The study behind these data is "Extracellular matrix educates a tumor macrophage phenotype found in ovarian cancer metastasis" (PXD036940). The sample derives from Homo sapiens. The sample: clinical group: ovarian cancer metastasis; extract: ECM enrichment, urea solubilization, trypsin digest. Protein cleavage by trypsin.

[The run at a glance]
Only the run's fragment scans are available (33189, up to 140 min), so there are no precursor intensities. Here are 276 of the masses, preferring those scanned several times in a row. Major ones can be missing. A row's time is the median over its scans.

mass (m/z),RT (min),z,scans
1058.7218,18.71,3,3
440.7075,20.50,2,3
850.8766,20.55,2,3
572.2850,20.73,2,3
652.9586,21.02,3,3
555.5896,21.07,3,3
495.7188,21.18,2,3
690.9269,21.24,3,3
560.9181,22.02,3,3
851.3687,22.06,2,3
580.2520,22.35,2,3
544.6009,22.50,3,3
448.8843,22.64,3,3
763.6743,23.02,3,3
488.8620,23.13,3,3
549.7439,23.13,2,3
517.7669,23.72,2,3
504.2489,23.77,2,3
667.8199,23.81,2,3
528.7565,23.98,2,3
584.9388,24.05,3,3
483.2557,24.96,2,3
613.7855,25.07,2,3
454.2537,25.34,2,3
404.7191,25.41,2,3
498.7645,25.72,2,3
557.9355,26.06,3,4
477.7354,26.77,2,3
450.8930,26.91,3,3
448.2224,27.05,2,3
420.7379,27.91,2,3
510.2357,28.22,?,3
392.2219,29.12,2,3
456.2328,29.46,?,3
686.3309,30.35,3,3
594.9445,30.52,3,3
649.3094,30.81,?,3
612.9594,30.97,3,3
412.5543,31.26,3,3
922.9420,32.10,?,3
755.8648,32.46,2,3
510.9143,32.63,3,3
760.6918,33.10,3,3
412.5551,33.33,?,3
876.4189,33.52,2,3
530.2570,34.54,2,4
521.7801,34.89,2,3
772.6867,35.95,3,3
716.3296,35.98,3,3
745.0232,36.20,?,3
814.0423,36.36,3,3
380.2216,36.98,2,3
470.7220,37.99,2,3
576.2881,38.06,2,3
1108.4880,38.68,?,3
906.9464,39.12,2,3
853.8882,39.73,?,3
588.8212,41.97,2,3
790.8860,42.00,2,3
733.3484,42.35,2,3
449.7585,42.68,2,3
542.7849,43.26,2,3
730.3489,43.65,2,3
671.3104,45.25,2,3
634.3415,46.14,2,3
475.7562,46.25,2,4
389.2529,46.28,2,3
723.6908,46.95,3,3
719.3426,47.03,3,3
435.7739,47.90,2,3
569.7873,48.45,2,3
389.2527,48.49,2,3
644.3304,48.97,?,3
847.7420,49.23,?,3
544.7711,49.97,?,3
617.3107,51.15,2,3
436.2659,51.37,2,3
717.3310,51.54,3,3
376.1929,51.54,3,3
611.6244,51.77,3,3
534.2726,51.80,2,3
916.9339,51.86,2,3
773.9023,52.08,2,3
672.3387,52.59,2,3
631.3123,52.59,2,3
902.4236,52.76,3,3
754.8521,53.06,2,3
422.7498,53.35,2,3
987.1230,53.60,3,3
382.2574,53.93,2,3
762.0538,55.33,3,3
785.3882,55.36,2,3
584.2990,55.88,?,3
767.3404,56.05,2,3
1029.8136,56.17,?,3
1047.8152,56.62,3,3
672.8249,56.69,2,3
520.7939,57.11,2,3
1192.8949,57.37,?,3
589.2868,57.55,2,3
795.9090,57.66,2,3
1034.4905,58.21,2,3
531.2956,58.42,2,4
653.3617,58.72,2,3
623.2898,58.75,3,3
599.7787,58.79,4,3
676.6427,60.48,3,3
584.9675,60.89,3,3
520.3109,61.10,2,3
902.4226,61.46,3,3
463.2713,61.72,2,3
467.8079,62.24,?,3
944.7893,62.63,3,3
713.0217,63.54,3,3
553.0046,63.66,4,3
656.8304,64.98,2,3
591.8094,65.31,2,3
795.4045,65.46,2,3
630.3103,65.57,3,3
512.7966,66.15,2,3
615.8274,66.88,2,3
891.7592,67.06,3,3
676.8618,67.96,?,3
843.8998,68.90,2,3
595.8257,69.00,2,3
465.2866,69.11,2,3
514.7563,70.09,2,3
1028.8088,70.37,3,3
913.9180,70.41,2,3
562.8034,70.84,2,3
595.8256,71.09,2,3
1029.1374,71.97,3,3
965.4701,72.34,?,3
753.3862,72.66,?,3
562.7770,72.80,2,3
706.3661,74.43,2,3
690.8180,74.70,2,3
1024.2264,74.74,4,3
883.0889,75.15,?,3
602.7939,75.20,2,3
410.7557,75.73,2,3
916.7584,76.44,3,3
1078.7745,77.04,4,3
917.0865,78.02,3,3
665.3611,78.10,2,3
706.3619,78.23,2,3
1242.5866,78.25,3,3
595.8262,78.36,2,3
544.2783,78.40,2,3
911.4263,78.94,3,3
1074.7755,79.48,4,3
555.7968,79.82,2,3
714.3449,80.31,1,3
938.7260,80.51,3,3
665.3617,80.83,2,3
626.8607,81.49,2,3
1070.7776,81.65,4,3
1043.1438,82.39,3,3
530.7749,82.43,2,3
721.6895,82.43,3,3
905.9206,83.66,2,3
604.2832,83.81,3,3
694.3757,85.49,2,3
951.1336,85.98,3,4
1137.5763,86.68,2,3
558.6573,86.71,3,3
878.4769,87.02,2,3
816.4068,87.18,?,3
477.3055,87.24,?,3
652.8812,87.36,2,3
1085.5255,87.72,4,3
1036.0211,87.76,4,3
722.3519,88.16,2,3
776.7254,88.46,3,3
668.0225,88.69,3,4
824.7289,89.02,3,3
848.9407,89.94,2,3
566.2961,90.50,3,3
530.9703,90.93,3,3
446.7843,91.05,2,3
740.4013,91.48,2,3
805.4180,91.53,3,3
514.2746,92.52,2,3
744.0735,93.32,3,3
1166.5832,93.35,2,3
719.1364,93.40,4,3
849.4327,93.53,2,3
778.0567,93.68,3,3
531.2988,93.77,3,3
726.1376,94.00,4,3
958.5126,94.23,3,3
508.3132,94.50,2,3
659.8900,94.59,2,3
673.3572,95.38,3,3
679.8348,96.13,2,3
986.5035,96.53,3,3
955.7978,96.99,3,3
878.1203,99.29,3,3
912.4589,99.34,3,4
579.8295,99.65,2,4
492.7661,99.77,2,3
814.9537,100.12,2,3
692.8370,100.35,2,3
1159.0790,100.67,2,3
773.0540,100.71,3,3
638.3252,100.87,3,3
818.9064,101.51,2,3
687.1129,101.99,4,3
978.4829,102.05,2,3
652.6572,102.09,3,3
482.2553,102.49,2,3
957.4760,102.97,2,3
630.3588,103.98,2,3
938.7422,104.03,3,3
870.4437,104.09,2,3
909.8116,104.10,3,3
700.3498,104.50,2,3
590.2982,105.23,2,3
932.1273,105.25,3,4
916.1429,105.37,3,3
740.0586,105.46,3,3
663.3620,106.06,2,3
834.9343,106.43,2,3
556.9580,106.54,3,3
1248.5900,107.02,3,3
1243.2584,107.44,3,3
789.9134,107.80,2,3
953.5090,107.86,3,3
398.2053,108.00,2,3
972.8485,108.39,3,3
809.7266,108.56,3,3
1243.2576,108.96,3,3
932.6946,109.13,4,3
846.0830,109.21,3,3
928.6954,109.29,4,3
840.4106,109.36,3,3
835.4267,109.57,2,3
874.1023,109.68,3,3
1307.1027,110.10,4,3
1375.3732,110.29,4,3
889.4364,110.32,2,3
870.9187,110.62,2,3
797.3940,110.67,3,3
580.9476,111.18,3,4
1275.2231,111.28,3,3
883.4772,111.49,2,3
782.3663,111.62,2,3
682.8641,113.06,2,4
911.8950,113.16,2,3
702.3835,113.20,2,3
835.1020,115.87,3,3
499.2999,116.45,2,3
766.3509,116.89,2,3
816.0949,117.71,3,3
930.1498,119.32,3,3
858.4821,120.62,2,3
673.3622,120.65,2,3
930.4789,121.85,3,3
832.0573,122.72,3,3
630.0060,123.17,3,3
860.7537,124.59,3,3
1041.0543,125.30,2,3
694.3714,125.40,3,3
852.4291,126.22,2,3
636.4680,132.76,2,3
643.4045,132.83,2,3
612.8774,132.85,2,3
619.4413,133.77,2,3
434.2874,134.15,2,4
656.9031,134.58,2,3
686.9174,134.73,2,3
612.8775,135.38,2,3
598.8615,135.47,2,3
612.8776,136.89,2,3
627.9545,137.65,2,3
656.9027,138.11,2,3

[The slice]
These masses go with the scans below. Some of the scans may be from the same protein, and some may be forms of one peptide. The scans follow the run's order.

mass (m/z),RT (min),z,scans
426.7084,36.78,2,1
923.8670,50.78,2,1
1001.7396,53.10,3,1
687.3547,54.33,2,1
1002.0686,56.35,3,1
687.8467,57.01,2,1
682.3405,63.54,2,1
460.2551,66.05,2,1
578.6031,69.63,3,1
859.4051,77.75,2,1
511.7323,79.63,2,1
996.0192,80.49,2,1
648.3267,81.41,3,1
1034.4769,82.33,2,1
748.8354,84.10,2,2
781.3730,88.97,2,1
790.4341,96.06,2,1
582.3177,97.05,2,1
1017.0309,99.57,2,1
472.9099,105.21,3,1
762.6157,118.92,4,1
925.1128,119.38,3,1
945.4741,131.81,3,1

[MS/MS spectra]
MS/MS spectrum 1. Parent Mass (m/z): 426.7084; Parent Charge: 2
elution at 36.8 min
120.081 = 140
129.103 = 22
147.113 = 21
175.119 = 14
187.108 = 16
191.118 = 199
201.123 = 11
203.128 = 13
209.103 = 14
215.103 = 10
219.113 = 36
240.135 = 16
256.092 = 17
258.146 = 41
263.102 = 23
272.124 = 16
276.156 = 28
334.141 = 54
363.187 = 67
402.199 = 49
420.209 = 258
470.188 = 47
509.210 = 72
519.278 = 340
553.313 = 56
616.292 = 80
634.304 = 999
Peaks accounted for:
147.113  y1 +K
276.156  y2 +E
363.187  y3 +S
420.209  y4 +G
519.278  y5 +V
634.304  y6 +D
219.113  b2 +AF
334.141  b3 +D
129.103  y1-H2O
258.146  y2-H2O
402.199  y4-H2O
616.292  y6-H2O
191.118  a2
187.108  int(DV-CO)
215.103  int(DV)
263.102  int(FD)
272.124  int(DVG)
120.081  immonium F
ID: AFDVGSEK
Reliability: secure, 99%
From: Collagen alpha-1(XIV) chain (COL14A1, Q05707)

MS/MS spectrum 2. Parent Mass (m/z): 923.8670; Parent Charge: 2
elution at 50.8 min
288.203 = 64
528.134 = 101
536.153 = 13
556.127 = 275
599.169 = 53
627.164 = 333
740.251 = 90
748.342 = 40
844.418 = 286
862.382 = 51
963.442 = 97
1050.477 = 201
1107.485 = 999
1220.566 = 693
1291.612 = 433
Peaks accounted for:
288.203  y2 +IR
748.342  y6
862.382  y7 +N
963.442  y8 +T
1050.477  y9 +S
1107.485  y10 +G
1220.566  y11 +L
1291.612  y12 +A
556.127  b4
627.164  b5 +A
740.251  b6 +L
528.134  a4
599.169  a5
ID: C(pyrocam)DC(cam)HALGSTNGQC(cam)DIR
Reliability: favoured, 70%
From: Laminin subunit gamma-1 (LAMC1, P11047), if the peptide is right

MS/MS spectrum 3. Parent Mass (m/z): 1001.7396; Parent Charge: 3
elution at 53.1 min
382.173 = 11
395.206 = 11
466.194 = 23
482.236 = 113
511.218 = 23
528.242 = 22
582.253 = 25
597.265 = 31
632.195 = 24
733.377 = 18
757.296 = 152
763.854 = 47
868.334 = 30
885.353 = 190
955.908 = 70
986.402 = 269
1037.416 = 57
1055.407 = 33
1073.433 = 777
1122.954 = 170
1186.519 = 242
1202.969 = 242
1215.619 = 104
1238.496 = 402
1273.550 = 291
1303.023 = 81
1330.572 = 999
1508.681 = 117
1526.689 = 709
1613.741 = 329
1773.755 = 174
Peaks accounted for:
395.206  y3 +YGR
482.236  y4 +S
597.265  y5 +D
757.296  y6 +C(cam)
885.353  y7 +Q
986.402  y8 +T
1073.433  y9 +S
1186.519  y10 +L
1273.550  y11 +S
1330.572  y12 +G
1526.689  y14 +PV
763.854  y14++
1613.741  y15 +S
1773.755  y16 +C(cam)
955.908  y17++ +H
1122.954  y20++ +SSC(cam)
1202.969  y21++ +C(cam)
1238.496  y22++ +A
1303.023  y23++ +E
528.242  b5
868.334  y7-NH3
1508.681  y14-H2O
382.173  b4-NH3
511.218  b5-NH3
582.253  b6-NH3
ID: LGNNEAC(cam)SSC(cam)HC(cam)SPVGSLSTQC(cam)DSYGR
Reliability: secure, 99%
From: Laminin subunit gamma-1 (LAMC1, P11047)

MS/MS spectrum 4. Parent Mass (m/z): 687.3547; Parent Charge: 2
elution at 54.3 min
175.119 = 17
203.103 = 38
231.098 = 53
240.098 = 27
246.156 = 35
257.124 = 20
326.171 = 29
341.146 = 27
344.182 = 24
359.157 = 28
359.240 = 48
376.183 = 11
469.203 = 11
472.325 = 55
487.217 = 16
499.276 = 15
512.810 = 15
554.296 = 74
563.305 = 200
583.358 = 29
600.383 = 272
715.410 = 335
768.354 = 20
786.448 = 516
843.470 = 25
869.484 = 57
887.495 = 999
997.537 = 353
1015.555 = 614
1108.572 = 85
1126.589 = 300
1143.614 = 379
Peaks accounted for:
175.119  y1 +R
246.156  y2 +A
359.240  y3 +L
472.325  y4 +L
600.383  y5 +Q
715.410  y6 +D
786.448  y7 +A
887.495  y8 +T
1015.555  y9 +Q
1143.614  y10 +Q
231.098  b2 +TE
359.157  b3 +Q
487.217  b4 +Q
583.358  y5-NH3
869.484  y8-H2O
997.537  y9-H2O
499.276  y9-H2O++
1126.589  y10-NH3
563.305  y10-H2O++
341.146  b3-H2O
469.203  b4-H2O
203.103  a2
257.124  int(QQ)
ID: TEQQTADQLLAR
Reliability: secure, 99%
From: Laminin subunit gamma-1 (LAMC1, P11047)

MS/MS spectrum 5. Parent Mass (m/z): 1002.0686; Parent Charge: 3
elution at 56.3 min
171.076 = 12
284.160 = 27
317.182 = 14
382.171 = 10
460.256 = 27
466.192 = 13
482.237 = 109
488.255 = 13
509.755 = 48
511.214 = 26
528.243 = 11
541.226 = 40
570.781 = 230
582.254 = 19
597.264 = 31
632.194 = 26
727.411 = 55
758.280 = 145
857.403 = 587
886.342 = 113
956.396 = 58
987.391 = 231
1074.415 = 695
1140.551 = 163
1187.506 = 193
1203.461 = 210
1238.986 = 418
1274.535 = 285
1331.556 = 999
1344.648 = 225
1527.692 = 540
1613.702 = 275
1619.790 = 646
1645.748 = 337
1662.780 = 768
Relative to scan 3, the neutral mass is about 0.99 Da heavier. Shared peaks include that scan's b5, y4 and y5. Moved by the same mass: scan 3's y7 to 886.342, y8 to 987.391, y9 to 1074.415, y10 to 1187.506, y11 to 1274.535.
Peaks accounted for:
482.237  y4
597.264  y5 +D
886.342  y7 +Q(deam)C(cam)
987.391  y8 +T
1074.415  y9 +S
1187.506  y10 +L
1274.535  y11 +S
1331.556  y12 +G
1527.692  y14 +PV
956.396  y17++ +HC(cam)S
1203.461  y21++
1238.986  y22++ +A
528.243  b5
382.171  b4-NH3
511.214  b5-NH3
582.254  b6-NH3
284.160  int(SPV)
ID: LGNNEAC(cam)SSC(cam)HC(cam)SPVGSLSTQ(deam)C(cam)DSYGR
Reliability: probable, 85%
From: Laminin subunit gamma-1 (LAMC1, P11047)

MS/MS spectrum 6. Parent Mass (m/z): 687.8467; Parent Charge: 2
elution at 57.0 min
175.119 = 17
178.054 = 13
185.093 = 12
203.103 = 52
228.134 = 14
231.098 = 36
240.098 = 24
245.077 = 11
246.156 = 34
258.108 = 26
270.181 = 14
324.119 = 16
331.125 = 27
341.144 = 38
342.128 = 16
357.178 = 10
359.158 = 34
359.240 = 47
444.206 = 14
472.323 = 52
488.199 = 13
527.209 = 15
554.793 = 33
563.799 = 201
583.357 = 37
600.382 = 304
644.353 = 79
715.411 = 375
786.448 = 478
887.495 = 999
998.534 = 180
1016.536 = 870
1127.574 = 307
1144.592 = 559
Compared with scan 4, the neutral mass is about 0.98 Da heavier. The peaks in common include scan 4's y1, y2, y3, y4, y5, y6, y7 and y8. Shifted by that mass: scan 4's b4 to 488.199, y9 to 1016.536, y10 to 1144.592.
Peaks accounted for:
175.119  y1 +R
246.156  y2 +A
359.240  y3 +L
472.323  y4 +L
600.382  y5 +Q
715.411  y6 +D
786.448  y7 +A
887.495  y8 +T
1016.536  y9 +Q(deam)
1144.592  y10 +Q
231.098  b2 +TE
359.158  b3 +Q
488.199  b4 +Q(deam)
583.357  y5-NH3
998.534  y9-H2O
1127.574  y10-NH3
563.799  y10-H2O++
341.144  b3-H2O
342.128  b3-NH3
203.103  a2
240.098  int(EQ-H2O)
258.108  int(EQ)
357.178  int(DQL)
ID: TEQQ(deam)TADQLLAR
Reliability: secure, 99%
From: Laminin subunit gamma-1 (LAMC1, P11047)

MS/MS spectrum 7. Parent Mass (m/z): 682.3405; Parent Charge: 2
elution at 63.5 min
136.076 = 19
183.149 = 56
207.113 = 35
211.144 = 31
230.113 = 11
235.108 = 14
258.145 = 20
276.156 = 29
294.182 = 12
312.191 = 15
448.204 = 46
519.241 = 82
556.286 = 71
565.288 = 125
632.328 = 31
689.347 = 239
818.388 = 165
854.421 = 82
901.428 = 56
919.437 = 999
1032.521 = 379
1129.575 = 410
Peaks accounted for:
276.156  y2 +EK
448.204  y4 +GD
519.241  y5 +A
632.328  y6 +L
689.347  y7 +G
818.388  y8 +E
919.437  y9 +T
1032.521  y10 +L
1129.575  y11 +P
565.288  y11++
235.108  b2 +YA
258.145  y2-H2O
901.428  y9-H2O
556.286  y11-H2O++
207.113  a2
183.149  int(PL-CO)
211.144  int(PL)
294.182  int(PLT-H2O)
312.191  int(PLT)
136.076  immonium Y
ID: YAPLTEGLAGDEK
Reliability: secure, 99%
From: Collagen alpha-1(XIV) chain (COL14A1, Q05707)

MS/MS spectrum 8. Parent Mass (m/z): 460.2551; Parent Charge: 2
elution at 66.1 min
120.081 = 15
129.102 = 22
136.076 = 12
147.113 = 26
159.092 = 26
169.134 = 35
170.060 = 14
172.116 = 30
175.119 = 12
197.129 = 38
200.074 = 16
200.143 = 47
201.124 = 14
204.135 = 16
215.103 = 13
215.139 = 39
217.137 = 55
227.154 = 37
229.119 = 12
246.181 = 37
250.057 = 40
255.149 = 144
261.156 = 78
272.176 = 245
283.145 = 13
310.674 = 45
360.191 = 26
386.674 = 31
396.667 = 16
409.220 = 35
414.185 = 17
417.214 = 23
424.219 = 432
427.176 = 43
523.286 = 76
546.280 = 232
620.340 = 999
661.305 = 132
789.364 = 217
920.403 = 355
Peaks accounted for:
147.113  y1 +K
204.135  y2 +G
261.156  y3 +G
424.219  y4 +Y
523.286  y5 +V
620.340  y6 +P
310.674  y6++
129.102  y1-H2O
272.176  a2
169.134  int(PV-CO)
197.129  int(PV)
360.191  int(PVY)
417.214  int(PVYG)
136.076  immonium Y
159.092  immonium W
ID: WIPVYGGK
Reliability: secure, 99%
From: Collagen alpha-1(XIV) chain (COL14A1, Q05707)

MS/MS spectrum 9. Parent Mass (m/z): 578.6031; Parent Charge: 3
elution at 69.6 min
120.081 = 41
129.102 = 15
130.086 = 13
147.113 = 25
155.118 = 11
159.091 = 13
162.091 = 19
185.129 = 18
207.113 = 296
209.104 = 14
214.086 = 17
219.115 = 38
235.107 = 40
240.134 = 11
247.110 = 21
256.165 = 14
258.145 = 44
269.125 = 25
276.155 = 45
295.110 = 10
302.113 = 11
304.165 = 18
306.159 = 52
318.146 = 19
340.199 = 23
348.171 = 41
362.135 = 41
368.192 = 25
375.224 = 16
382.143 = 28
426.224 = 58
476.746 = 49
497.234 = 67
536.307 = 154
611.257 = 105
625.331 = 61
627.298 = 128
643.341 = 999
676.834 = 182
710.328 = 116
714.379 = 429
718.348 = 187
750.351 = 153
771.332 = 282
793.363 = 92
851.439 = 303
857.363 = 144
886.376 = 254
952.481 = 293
Peaks accounted for:
147.113  y1 +K
276.155  y2 +E
375.224  y3 +V
643.341  y6 +PGN
714.379  y7 +A
851.439  y8 +H
426.224  y8++
952.481  y9 +T
476.746  y9++
627.298  y11++ +N(deam)W
676.834  y12++ +V
750.351  y13++ +M(ox)
235.107  b2 +SF
382.143  b3 +M(ox)
129.102  y1-H2O
130.086  y1-NH3
258.145  y2-H2O
625.331  y6-H2O
718.348  y13-CH4SO++
318.146  b3-CH4SO
207.113  a2
209.104  int(HA)
219.115  int(M(ox)V-CO)
247.110  int(M(ox)V)
269.125  int(PGN)
295.110  int(FM(ox))
302.113  int(N(deam)W)
362.135  int(M(ox)VN(deam))
368.192  int(PGNV)
497.234  int(PGNVE)
120.081  immonium F
159.091  immonium W
ID: SFM(ox)VN(deam)WTHAPGNVEK
Reliability: probable, 95%
From: Collagen alpha-1(XIV) chain (COL14A1, Q05707)

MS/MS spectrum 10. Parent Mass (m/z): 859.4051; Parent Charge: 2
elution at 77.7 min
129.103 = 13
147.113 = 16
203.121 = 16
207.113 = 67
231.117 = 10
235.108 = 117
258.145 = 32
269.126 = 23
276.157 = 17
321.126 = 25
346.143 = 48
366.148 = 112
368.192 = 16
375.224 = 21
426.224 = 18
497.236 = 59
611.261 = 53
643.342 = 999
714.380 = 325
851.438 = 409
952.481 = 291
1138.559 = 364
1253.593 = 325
Compared with scan 9, the neutral mass is about 15.99 Da lighter. Shared peaks include that scan's y1, y2, y3, y6, y7, y8, y8++ and y9. Shifted by that mass: scan 9's b3 to 366.148.
Peaks accounted for:
147.113  y1 +K
276.157  y2 +E
375.224  y3 +V
643.342  y6 +PGN
714.380  y7 +A
851.438  y8 +H
426.224  y8++
952.481  y9 +T
1138.559  y10 +W
1253.593  y11 +N(deam)
235.108  b2 +SF
366.148  b3 +M
129.103  y1-H2O
258.145  y2-H2O
207.113  a2
203.121  int(MV-CO)
231.117  int(MV)
269.126  int(PGN)
346.143  int(MVN(deam))
368.192  int(PGNV)
497.236  int(PGNVE)
ID: SFMVN(deam)WTHAPGNVEK
Reliability: probable, 90%
From: Collagen alpha-1(XIV) chain (COL14A1, Q05707)

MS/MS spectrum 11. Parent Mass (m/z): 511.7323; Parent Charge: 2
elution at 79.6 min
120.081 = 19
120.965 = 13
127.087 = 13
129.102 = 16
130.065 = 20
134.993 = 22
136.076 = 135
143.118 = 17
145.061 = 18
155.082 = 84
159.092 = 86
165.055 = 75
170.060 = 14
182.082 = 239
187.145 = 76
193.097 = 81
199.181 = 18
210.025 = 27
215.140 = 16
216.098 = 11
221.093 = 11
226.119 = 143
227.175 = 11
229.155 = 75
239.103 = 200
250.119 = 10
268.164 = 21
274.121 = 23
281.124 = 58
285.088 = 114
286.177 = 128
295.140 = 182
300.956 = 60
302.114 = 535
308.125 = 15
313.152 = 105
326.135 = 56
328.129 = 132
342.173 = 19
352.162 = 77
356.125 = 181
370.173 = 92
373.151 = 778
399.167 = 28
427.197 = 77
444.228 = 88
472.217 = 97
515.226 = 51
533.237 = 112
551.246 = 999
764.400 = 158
Peaks accounted for:
182.082  y1 +Y
239.103  y2 +G
326.135  y3 +S
551.246  y6 +PGA
302.114  b2 +WD
373.151  b3 +A
472.217  b4 +V
221.093  y2-H2O
308.125  y3-H2O
533.237  y6-H2O
274.121  a2
444.228  a4
127.087  int(PG-CO)
145.061  int(SG)
155.082  int(PG)
216.098  int(GAS)
226.119  int(PGA)
268.164  int(AVP)
313.152  int(PGAS)
370.173  int(PGASG)
136.076  immonium Y
159.092  immonium W
ID: WDAVPGASGY
Reliability: secure, 99%
From: Collagen alpha-1(XIV) chain (COL14A1, Q05707)

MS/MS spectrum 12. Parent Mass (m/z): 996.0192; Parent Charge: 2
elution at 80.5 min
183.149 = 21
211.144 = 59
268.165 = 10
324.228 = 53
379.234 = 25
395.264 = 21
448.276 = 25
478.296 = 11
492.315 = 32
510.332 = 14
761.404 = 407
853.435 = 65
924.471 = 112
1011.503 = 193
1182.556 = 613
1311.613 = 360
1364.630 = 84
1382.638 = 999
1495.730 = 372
Peaks accounted for:
448.276  y4
761.404  y7 +PSE
924.471  y8 +Y
1011.503  y9 +S
1182.556  y11 +GN
1311.613  y12 +Q(deam)
1382.638  y13 +A
1495.730  y14 +I
853.435  y16++ +PL
1364.630  y13-H2O
268.165  b3-H2O
478.296  b5-H2O
183.149  int(PL-CO)
211.144  int(PL)
324.228  int(PLI)
395.264  int(PLIA)
ID: VSVPLIAQ(deam)GNSYPSETTVK
Reliability: secure, 98%
From: Laminin subunit gamma-1 (LAMC1, P11047)

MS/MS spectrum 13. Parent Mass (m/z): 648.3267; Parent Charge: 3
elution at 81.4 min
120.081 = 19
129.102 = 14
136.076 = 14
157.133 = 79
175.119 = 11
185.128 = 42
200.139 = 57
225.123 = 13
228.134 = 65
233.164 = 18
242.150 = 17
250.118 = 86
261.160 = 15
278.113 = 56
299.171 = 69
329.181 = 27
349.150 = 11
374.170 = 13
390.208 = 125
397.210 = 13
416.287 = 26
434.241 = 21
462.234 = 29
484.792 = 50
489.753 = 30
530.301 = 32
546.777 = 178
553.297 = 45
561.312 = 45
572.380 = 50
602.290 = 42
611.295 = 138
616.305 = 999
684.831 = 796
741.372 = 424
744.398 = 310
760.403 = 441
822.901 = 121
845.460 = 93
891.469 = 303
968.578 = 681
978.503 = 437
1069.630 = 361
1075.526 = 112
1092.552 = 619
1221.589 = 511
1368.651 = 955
Peaks accounted for:
175.119  y1 +R
390.208  y4 +AGS
616.305  y6 +PE
744.398  y7 +K
891.469  y8 +F
978.503  y9 +S
489.753  y9++
546.777  y10++ +N
1221.589  y11 +E
611.295  y11++
1368.651  y12 +F
684.831  y12++
741.372  y13++ +I
822.901  y14++ +Y
185.128  b2 +AL
299.171  b3 +N
462.234  b4 +Y
602.290  y11-H2O++
157.133  a2
434.241  a4
200.139  int(LN-CO)
228.134  int(LN)
233.164  int(IF-CO)
250.118  int(NY-CO)
261.160  int(IF)
278.113  int(NY)
349.150  int(NSF)
120.081  immonium F
136.076  immonium Y
ID: ALNYIFENSFKPEAGSR
Reliability: secure, 99%
From: Collagen alpha-1(XIV) chain (COL14A1, Q05707)

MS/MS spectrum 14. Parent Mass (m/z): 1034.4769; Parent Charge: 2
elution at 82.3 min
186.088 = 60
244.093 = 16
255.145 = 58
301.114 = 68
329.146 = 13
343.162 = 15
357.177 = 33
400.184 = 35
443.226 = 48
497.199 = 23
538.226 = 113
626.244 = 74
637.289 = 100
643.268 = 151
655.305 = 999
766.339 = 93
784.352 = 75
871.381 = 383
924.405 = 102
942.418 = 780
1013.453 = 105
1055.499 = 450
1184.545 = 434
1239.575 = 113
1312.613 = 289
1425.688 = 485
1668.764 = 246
Peaks accounted for:
255.145  y2 +HV
443.226  y4 +ST
655.305  y6 +PD
784.352  y7 +E
871.381  y8 +S
942.418  y9 +A
1055.499  y10 +I
1184.545  y11 +E
1312.613  y12 +Q
1425.688  y13 +L
1668.764  y15 +NE
186.088  b2 +NA
301.114  b3 +D
400.184  b4 +V
643.268  b6 +NE
1013.453  b9 +LQE
637.289  y6-H2O
766.339  y7-H2O
924.405  y9-H2O
497.199  b5-NH3
626.244  b6-NH3
244.093  int(NE)
329.146  int(DVN)
343.162  int(VNE)
357.177  int(NEL)
538.226  int(PDSTH)
ID: NADVNELQEIASEPDSTHV
Reliability: secure, 99%
From: Collagen alpha-1(XIV) chain (COL14A1, Q05707)

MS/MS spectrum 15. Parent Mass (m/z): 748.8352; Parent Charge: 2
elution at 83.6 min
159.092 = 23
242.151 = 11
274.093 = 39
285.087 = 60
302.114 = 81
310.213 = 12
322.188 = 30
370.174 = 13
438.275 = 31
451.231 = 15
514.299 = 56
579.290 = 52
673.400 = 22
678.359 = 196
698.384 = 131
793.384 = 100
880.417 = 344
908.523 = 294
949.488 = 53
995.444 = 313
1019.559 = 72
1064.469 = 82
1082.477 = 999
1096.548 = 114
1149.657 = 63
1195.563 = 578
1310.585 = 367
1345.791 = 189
Peaks accounted for:
322.188  y2 +FR
451.231  y3 +Q(deam)
579.290  y4 +Q
678.359  y5 +V
793.384  y6 +D
880.417  y7 +S
995.444  y8 +D
1082.477  y9 +S
1195.563  y10 +I
1310.585  y11 +D
302.114  b2 +WD
1064.469  y9-H2O
159.092  immonium W
ID: WDISDSDVQQ(deam)FR
Reliability: probable, 95%
From: Collagen alpha-1(XIV) chain (COL14A1, Q05707)

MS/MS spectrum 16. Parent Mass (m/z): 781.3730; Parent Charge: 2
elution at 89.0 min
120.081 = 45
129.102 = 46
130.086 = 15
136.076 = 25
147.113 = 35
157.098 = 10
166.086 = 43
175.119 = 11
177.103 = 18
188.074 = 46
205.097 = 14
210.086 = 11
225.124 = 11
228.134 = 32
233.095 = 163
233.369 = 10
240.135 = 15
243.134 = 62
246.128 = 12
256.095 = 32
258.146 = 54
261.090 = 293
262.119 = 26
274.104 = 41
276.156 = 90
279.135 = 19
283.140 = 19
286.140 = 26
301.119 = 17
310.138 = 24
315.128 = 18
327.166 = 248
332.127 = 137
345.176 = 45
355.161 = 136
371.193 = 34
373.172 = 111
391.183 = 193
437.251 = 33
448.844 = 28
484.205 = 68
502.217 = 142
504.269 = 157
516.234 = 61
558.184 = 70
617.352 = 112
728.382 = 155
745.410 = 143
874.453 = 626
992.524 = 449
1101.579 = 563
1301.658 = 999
Peaks accounted for:
147.113  y1 +K
276.156  y2 +Q(deam)
391.183  y3 +D
504.269  y4 +I
617.352  y5 +L
745.410  y6 +Q
874.453  y7 +E
1101.579  y9 +NL
1301.658  y11 +AE
261.090  b2 +ME
332.127  b3 +A
129.102  y1-H2O
130.086  y1-NH3
258.146  y2-H2O
373.172  y3-H2O
728.382  y6-NH3
558.184  b5-NH3
233.095  a2
225.124  int(LE-H2O)
228.134  int(NL)
243.134  int(LE)
315.128  int(AEN)
371.193  int(LEQ)
ID: MEAENLEQLIDQ(deam)K
Reliability: secure, 99%
From: Laminin subunit gamma-1 (LAMC1, P11047)

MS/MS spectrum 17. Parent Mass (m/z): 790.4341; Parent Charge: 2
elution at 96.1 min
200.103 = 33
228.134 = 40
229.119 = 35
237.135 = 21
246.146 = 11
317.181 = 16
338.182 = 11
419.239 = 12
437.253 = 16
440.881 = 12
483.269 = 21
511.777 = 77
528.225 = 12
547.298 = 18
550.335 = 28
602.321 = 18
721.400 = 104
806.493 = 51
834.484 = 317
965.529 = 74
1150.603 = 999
Peaks accounted for:
246.146  y2 +QV
317.181  y3 +A
237.135  b2 +HV
338.182  b3 +T
437.253  b4 +V
550.335  b5 +I
721.400  b8 +GGG
834.484  b9 +L
965.529  b10 +M
483.269  b10++
511.777  b11++ +G
547.298  b12++ +A
1150.603  b13 +G
228.134  y2-H2O
229.119  y2-NH3
419.239  b4-H2O
806.493  a9
200.103  int(AQ)
ID: HVTVIGGGLMGAGIAQV
Reliability: secure, 99%
From: Hydroxyacyl-coenzyme A dehydrogenase, mitochondrial (HADH, Q16836)

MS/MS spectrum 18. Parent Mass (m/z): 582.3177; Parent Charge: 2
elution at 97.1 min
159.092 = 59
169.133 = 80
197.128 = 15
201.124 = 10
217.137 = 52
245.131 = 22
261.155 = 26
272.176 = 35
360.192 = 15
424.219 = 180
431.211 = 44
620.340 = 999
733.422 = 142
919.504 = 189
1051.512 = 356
Compared with scan 8, this peptide measures about 244.13 Da heavier. Recurring here: that scan's y3, y4 and y6.
Peaks accounted for:
261.155  y3 +GGK
424.219  y4 +Y
620.340  y6 +PV
733.422  y7 +I
919.504  y8 +W
245.131  b2 +LM
431.211  b3 +W
217.137  a2
169.133  int(PV-CO)
197.128  int(PV)
360.192  int(PVY)
159.092  immonium W
ID: LMWIPVYGGK
Reliability: secure, 99%
From: Collagen alpha-1(XIV) chain (COL14A1, Q05707)

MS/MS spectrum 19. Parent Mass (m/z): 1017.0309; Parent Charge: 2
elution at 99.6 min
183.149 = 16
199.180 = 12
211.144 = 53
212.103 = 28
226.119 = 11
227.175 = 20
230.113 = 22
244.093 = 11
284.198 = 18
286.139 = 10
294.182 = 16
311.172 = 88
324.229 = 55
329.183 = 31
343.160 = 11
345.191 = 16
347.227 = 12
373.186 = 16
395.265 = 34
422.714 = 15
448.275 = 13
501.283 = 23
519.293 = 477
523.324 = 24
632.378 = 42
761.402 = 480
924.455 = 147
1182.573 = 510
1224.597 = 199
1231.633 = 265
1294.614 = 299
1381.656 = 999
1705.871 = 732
Peaks accounted for:
347.227  y3 +TVK
448.275  y4 +T
761.402  y7 +PSE
924.455  y8 +Y
1182.573  y11 +GNS
1381.656  y13 +AQ
230.113  b2 +(carb)-VS
329.183  b3 +V
212.103  b2-H2O
311.172  b3-H2O
183.149  int(PL-CO)
199.180  int(LI-CO)
211.144  int(PL)
227.175  int(LI)
324.229  int(PLI)
395.265  int(PLIA)
523.324  int(PLIAQ)
ID: (carb)-VSVPLIAQGNSYPSETTVK
Reliability: outside chance, 35%
From: Laminin subunit gamma-1 (LAMC1, P11047), if the peptide is right

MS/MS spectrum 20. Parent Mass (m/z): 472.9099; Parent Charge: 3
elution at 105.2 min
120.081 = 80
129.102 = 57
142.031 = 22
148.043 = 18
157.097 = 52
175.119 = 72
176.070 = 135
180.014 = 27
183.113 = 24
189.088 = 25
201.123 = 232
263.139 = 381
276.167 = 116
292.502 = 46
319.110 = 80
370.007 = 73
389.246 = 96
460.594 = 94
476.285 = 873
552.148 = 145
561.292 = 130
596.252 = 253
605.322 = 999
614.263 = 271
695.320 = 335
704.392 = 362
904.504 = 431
Peaks accounted for:
175.119  y1 +R
276.167  y2 +T
389.246  y3 +L
476.285  y4 +S
605.322  y5 +E
704.392  y6 +V
904.504  y8 +TV
614.263  b5
596.252  b5-H2O
695.320  b6-H2O
201.123  a2
ID: DLM(ox)HTVVESLTR
Reliability: probable, 95%
From: Collagen alpha-1(XIV) chain (COL14A1, Q05707)

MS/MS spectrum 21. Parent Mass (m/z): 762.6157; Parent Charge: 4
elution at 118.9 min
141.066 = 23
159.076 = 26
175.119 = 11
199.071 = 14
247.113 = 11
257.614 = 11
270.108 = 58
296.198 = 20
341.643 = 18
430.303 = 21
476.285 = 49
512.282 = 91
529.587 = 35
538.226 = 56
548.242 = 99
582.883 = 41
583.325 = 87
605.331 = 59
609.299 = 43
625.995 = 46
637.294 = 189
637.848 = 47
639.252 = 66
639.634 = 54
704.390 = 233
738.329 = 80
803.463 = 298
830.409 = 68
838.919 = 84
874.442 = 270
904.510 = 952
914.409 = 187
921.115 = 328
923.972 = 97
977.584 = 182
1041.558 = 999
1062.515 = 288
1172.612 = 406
Relative to scan 20, the neutral mass is about 1630.73 Da heavier. Shared peaks include that scan's y1, y4, y5, y6 and y8.
Peaks accounted for:
175.119  y1 +R
476.285  y4 +SLT
605.331  y5 +E
704.390  y6 +V
803.463  y7 +V
904.510  y8 +T
1041.558  y9 +H
1172.612  y10 +M
838.919  y14++
874.442  y15++ +A
923.972  y16++ +V
1062.515  y18++ +YN
159.076  b2 +AS
512.282  y9-H2O++
830.409  y14-NH3++
141.066  b2-H2O
270.108  b3-H2O
538.226  int(PDSTH)
637.294  int(PDSTHV)
ID: ASEPDSTHVYNVAEFDLMHTVVESLTR
Reliability: secure, 99%
From: Collagen alpha-1(XIV) chain (COL14A1, Q05707)

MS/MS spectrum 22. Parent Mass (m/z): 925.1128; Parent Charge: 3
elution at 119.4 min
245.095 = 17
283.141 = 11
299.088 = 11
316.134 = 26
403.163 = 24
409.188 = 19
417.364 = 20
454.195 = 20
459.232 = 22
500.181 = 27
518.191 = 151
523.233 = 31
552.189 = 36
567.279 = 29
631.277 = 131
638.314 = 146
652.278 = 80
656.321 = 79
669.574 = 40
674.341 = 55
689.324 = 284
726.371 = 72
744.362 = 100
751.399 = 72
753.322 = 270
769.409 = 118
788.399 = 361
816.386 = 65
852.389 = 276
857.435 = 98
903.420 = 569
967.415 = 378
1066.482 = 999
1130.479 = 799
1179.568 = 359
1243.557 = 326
Peaks accounted for:
409.188  y3 +SM(ox)R
523.233  y4 +N
652.278  y5 +E
753.322  y6 +T
852.389  y7 +V
967.415  y8 +D
1130.479  y9 +Y
1243.557  y10 +L
674.341  b7
459.232  y4-CH4SO
689.324  y6-CH4SO
903.420  y8-CH4SO
1066.482  y9-CH4SO
1179.568  y10-CH4SO
726.371  y12-H2O++
656.321  b7-H2O
769.409  b8-H2O
245.095  int(PM(ox))
316.134  int(PM(ox)A)
403.163  int(PM(ox)AS)
518.191  int(PM(ox)ASD)
631.277  int(PM(ox)ASDL)
ID: GTETTLALPM(ox)ASDLLLYDVTENSM(ox)R
Reliability: outside chance, 25%
Lower-ranked matches: GTETTLALP(ox)MASDLLLYDVTENSM(ox)R - outside chance, 15%
The peaks do not settle the modification site.
From: Collagen alpha-1(XIV) chain (COL14A1, Q05707), if the peptide is right

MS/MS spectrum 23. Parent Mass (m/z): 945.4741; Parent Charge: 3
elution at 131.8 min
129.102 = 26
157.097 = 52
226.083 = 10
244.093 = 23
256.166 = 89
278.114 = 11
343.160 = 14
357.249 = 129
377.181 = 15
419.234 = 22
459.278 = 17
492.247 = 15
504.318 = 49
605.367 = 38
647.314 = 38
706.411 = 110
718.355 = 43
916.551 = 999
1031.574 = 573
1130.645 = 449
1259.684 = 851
Peaks accounted for:
357.249  y3 +PLK
504.318  y4 +F
605.367  y5 +T
706.411  y6 +T
916.551  y8 +PI
1031.574  y9 +D
1130.645  y10 +V
1259.684  y11 +E
157.097  b1 +(carb)-I
256.166  b2 +V
419.234  b3 +Y
647.314  b5 +NN
718.355  b6 +A
129.102  a1
226.083  int(NE-H2O)
244.093  int(NE)
278.114  int(YN)
343.160  int(NEV)
377.181  int(VYN)
ID: (carb)-IVYNNADGTEINEVEVDPITTFPLK
Reliability: probable, 85%
From: Collagen alpha-1(XIV) chain (COL14A1, Q05707)

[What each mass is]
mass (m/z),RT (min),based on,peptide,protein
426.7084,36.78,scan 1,AFDVGSEK,COL14A1
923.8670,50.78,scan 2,C(pyrocam)DC(cam)HALGSTNGQC(cam)DIR (uncertain),"LAMC1, if the peptide is right"
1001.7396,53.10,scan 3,LGNNEAC(cam)SSC(cam)HC(cam)SPVGSLSTQC(cam)DSYGR,LAMC1
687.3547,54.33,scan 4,TEQQTADQLLAR,LAMC1
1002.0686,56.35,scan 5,LGNNEAC(cam)SSC(cam)HC(cam)SPVGSLSTQ(deam)C(cam)DSYGR,LAMC1
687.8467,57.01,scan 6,TEQQ(deam)TADQLLAR,LAMC1
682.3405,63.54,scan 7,YAPLTEGLAGDEK,COL14A1
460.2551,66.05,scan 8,WIPVYGGK,COL14A1
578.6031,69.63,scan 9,SFM(ox)VN(deam)WTHAPGNVEK,COL14A1
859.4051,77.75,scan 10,SFMVN(deam)WTHAPGNVEK,COL14A1
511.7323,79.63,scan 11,WDAVPGASGY,COL14A1
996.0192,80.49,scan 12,VSVPLIAQ(deam)GNSYPSETTVK,LAMC1
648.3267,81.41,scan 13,ALNYIFENSFKPEAGSR,COL14A1
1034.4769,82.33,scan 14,NADVNELQEIASEPDSTHV,COL14A1
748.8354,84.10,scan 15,WDISDSDVQQ(deam)FR,COL14A1
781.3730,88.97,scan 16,MEAENLEQLIDQ(deam)K,LAMC1
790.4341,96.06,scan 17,HVTVIGGGLMGAGIAQV,HADH
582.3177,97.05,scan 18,LMWIPVYGGK,COL14A1
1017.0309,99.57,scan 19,(carb)-VSVPLIAQGNSYPSETTVK (only a guess),"LAMC1, if the peptide is right"
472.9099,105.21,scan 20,DLM(ox)HTVVESLTR,COL14A1
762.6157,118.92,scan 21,ASEPDSTHVYNVAEFDLMHTVVESLTR,COL14A1
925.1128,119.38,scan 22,GTETTLALPM(ox)ASDLLLYDVTENSM(ox)R (only a guess),"COL14A1, if the peptide is right"
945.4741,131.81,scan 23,(carb)-IVYNNADGTEINEVEVDPITTFPLK,COL14A1

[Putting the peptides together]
- Scans 1, 7, 8, 9, 10, 11, 13, 14, 15, 18, 20, 21 and 23: 12 peptides of Collagen alpha-1(XIV) chain (COL14A1, Q05707). These scans cover residues 187-194, 240-256, 296-332, 368-382, 463-472, 476-488, 567-591, 656-665 and 755-766 of its 1796 residues. Scan 22 may belong here too.
- Scans 3, 4, 5, 6, 12 and 16: 4 peptides of Laminin subunit gamma-1 (LAMC1, P11047). These scans cover residues 389-415, 604-622, 1291-1303 and 1330-1341 of its 1609 residues. Scans 2 and 19 may belong here too.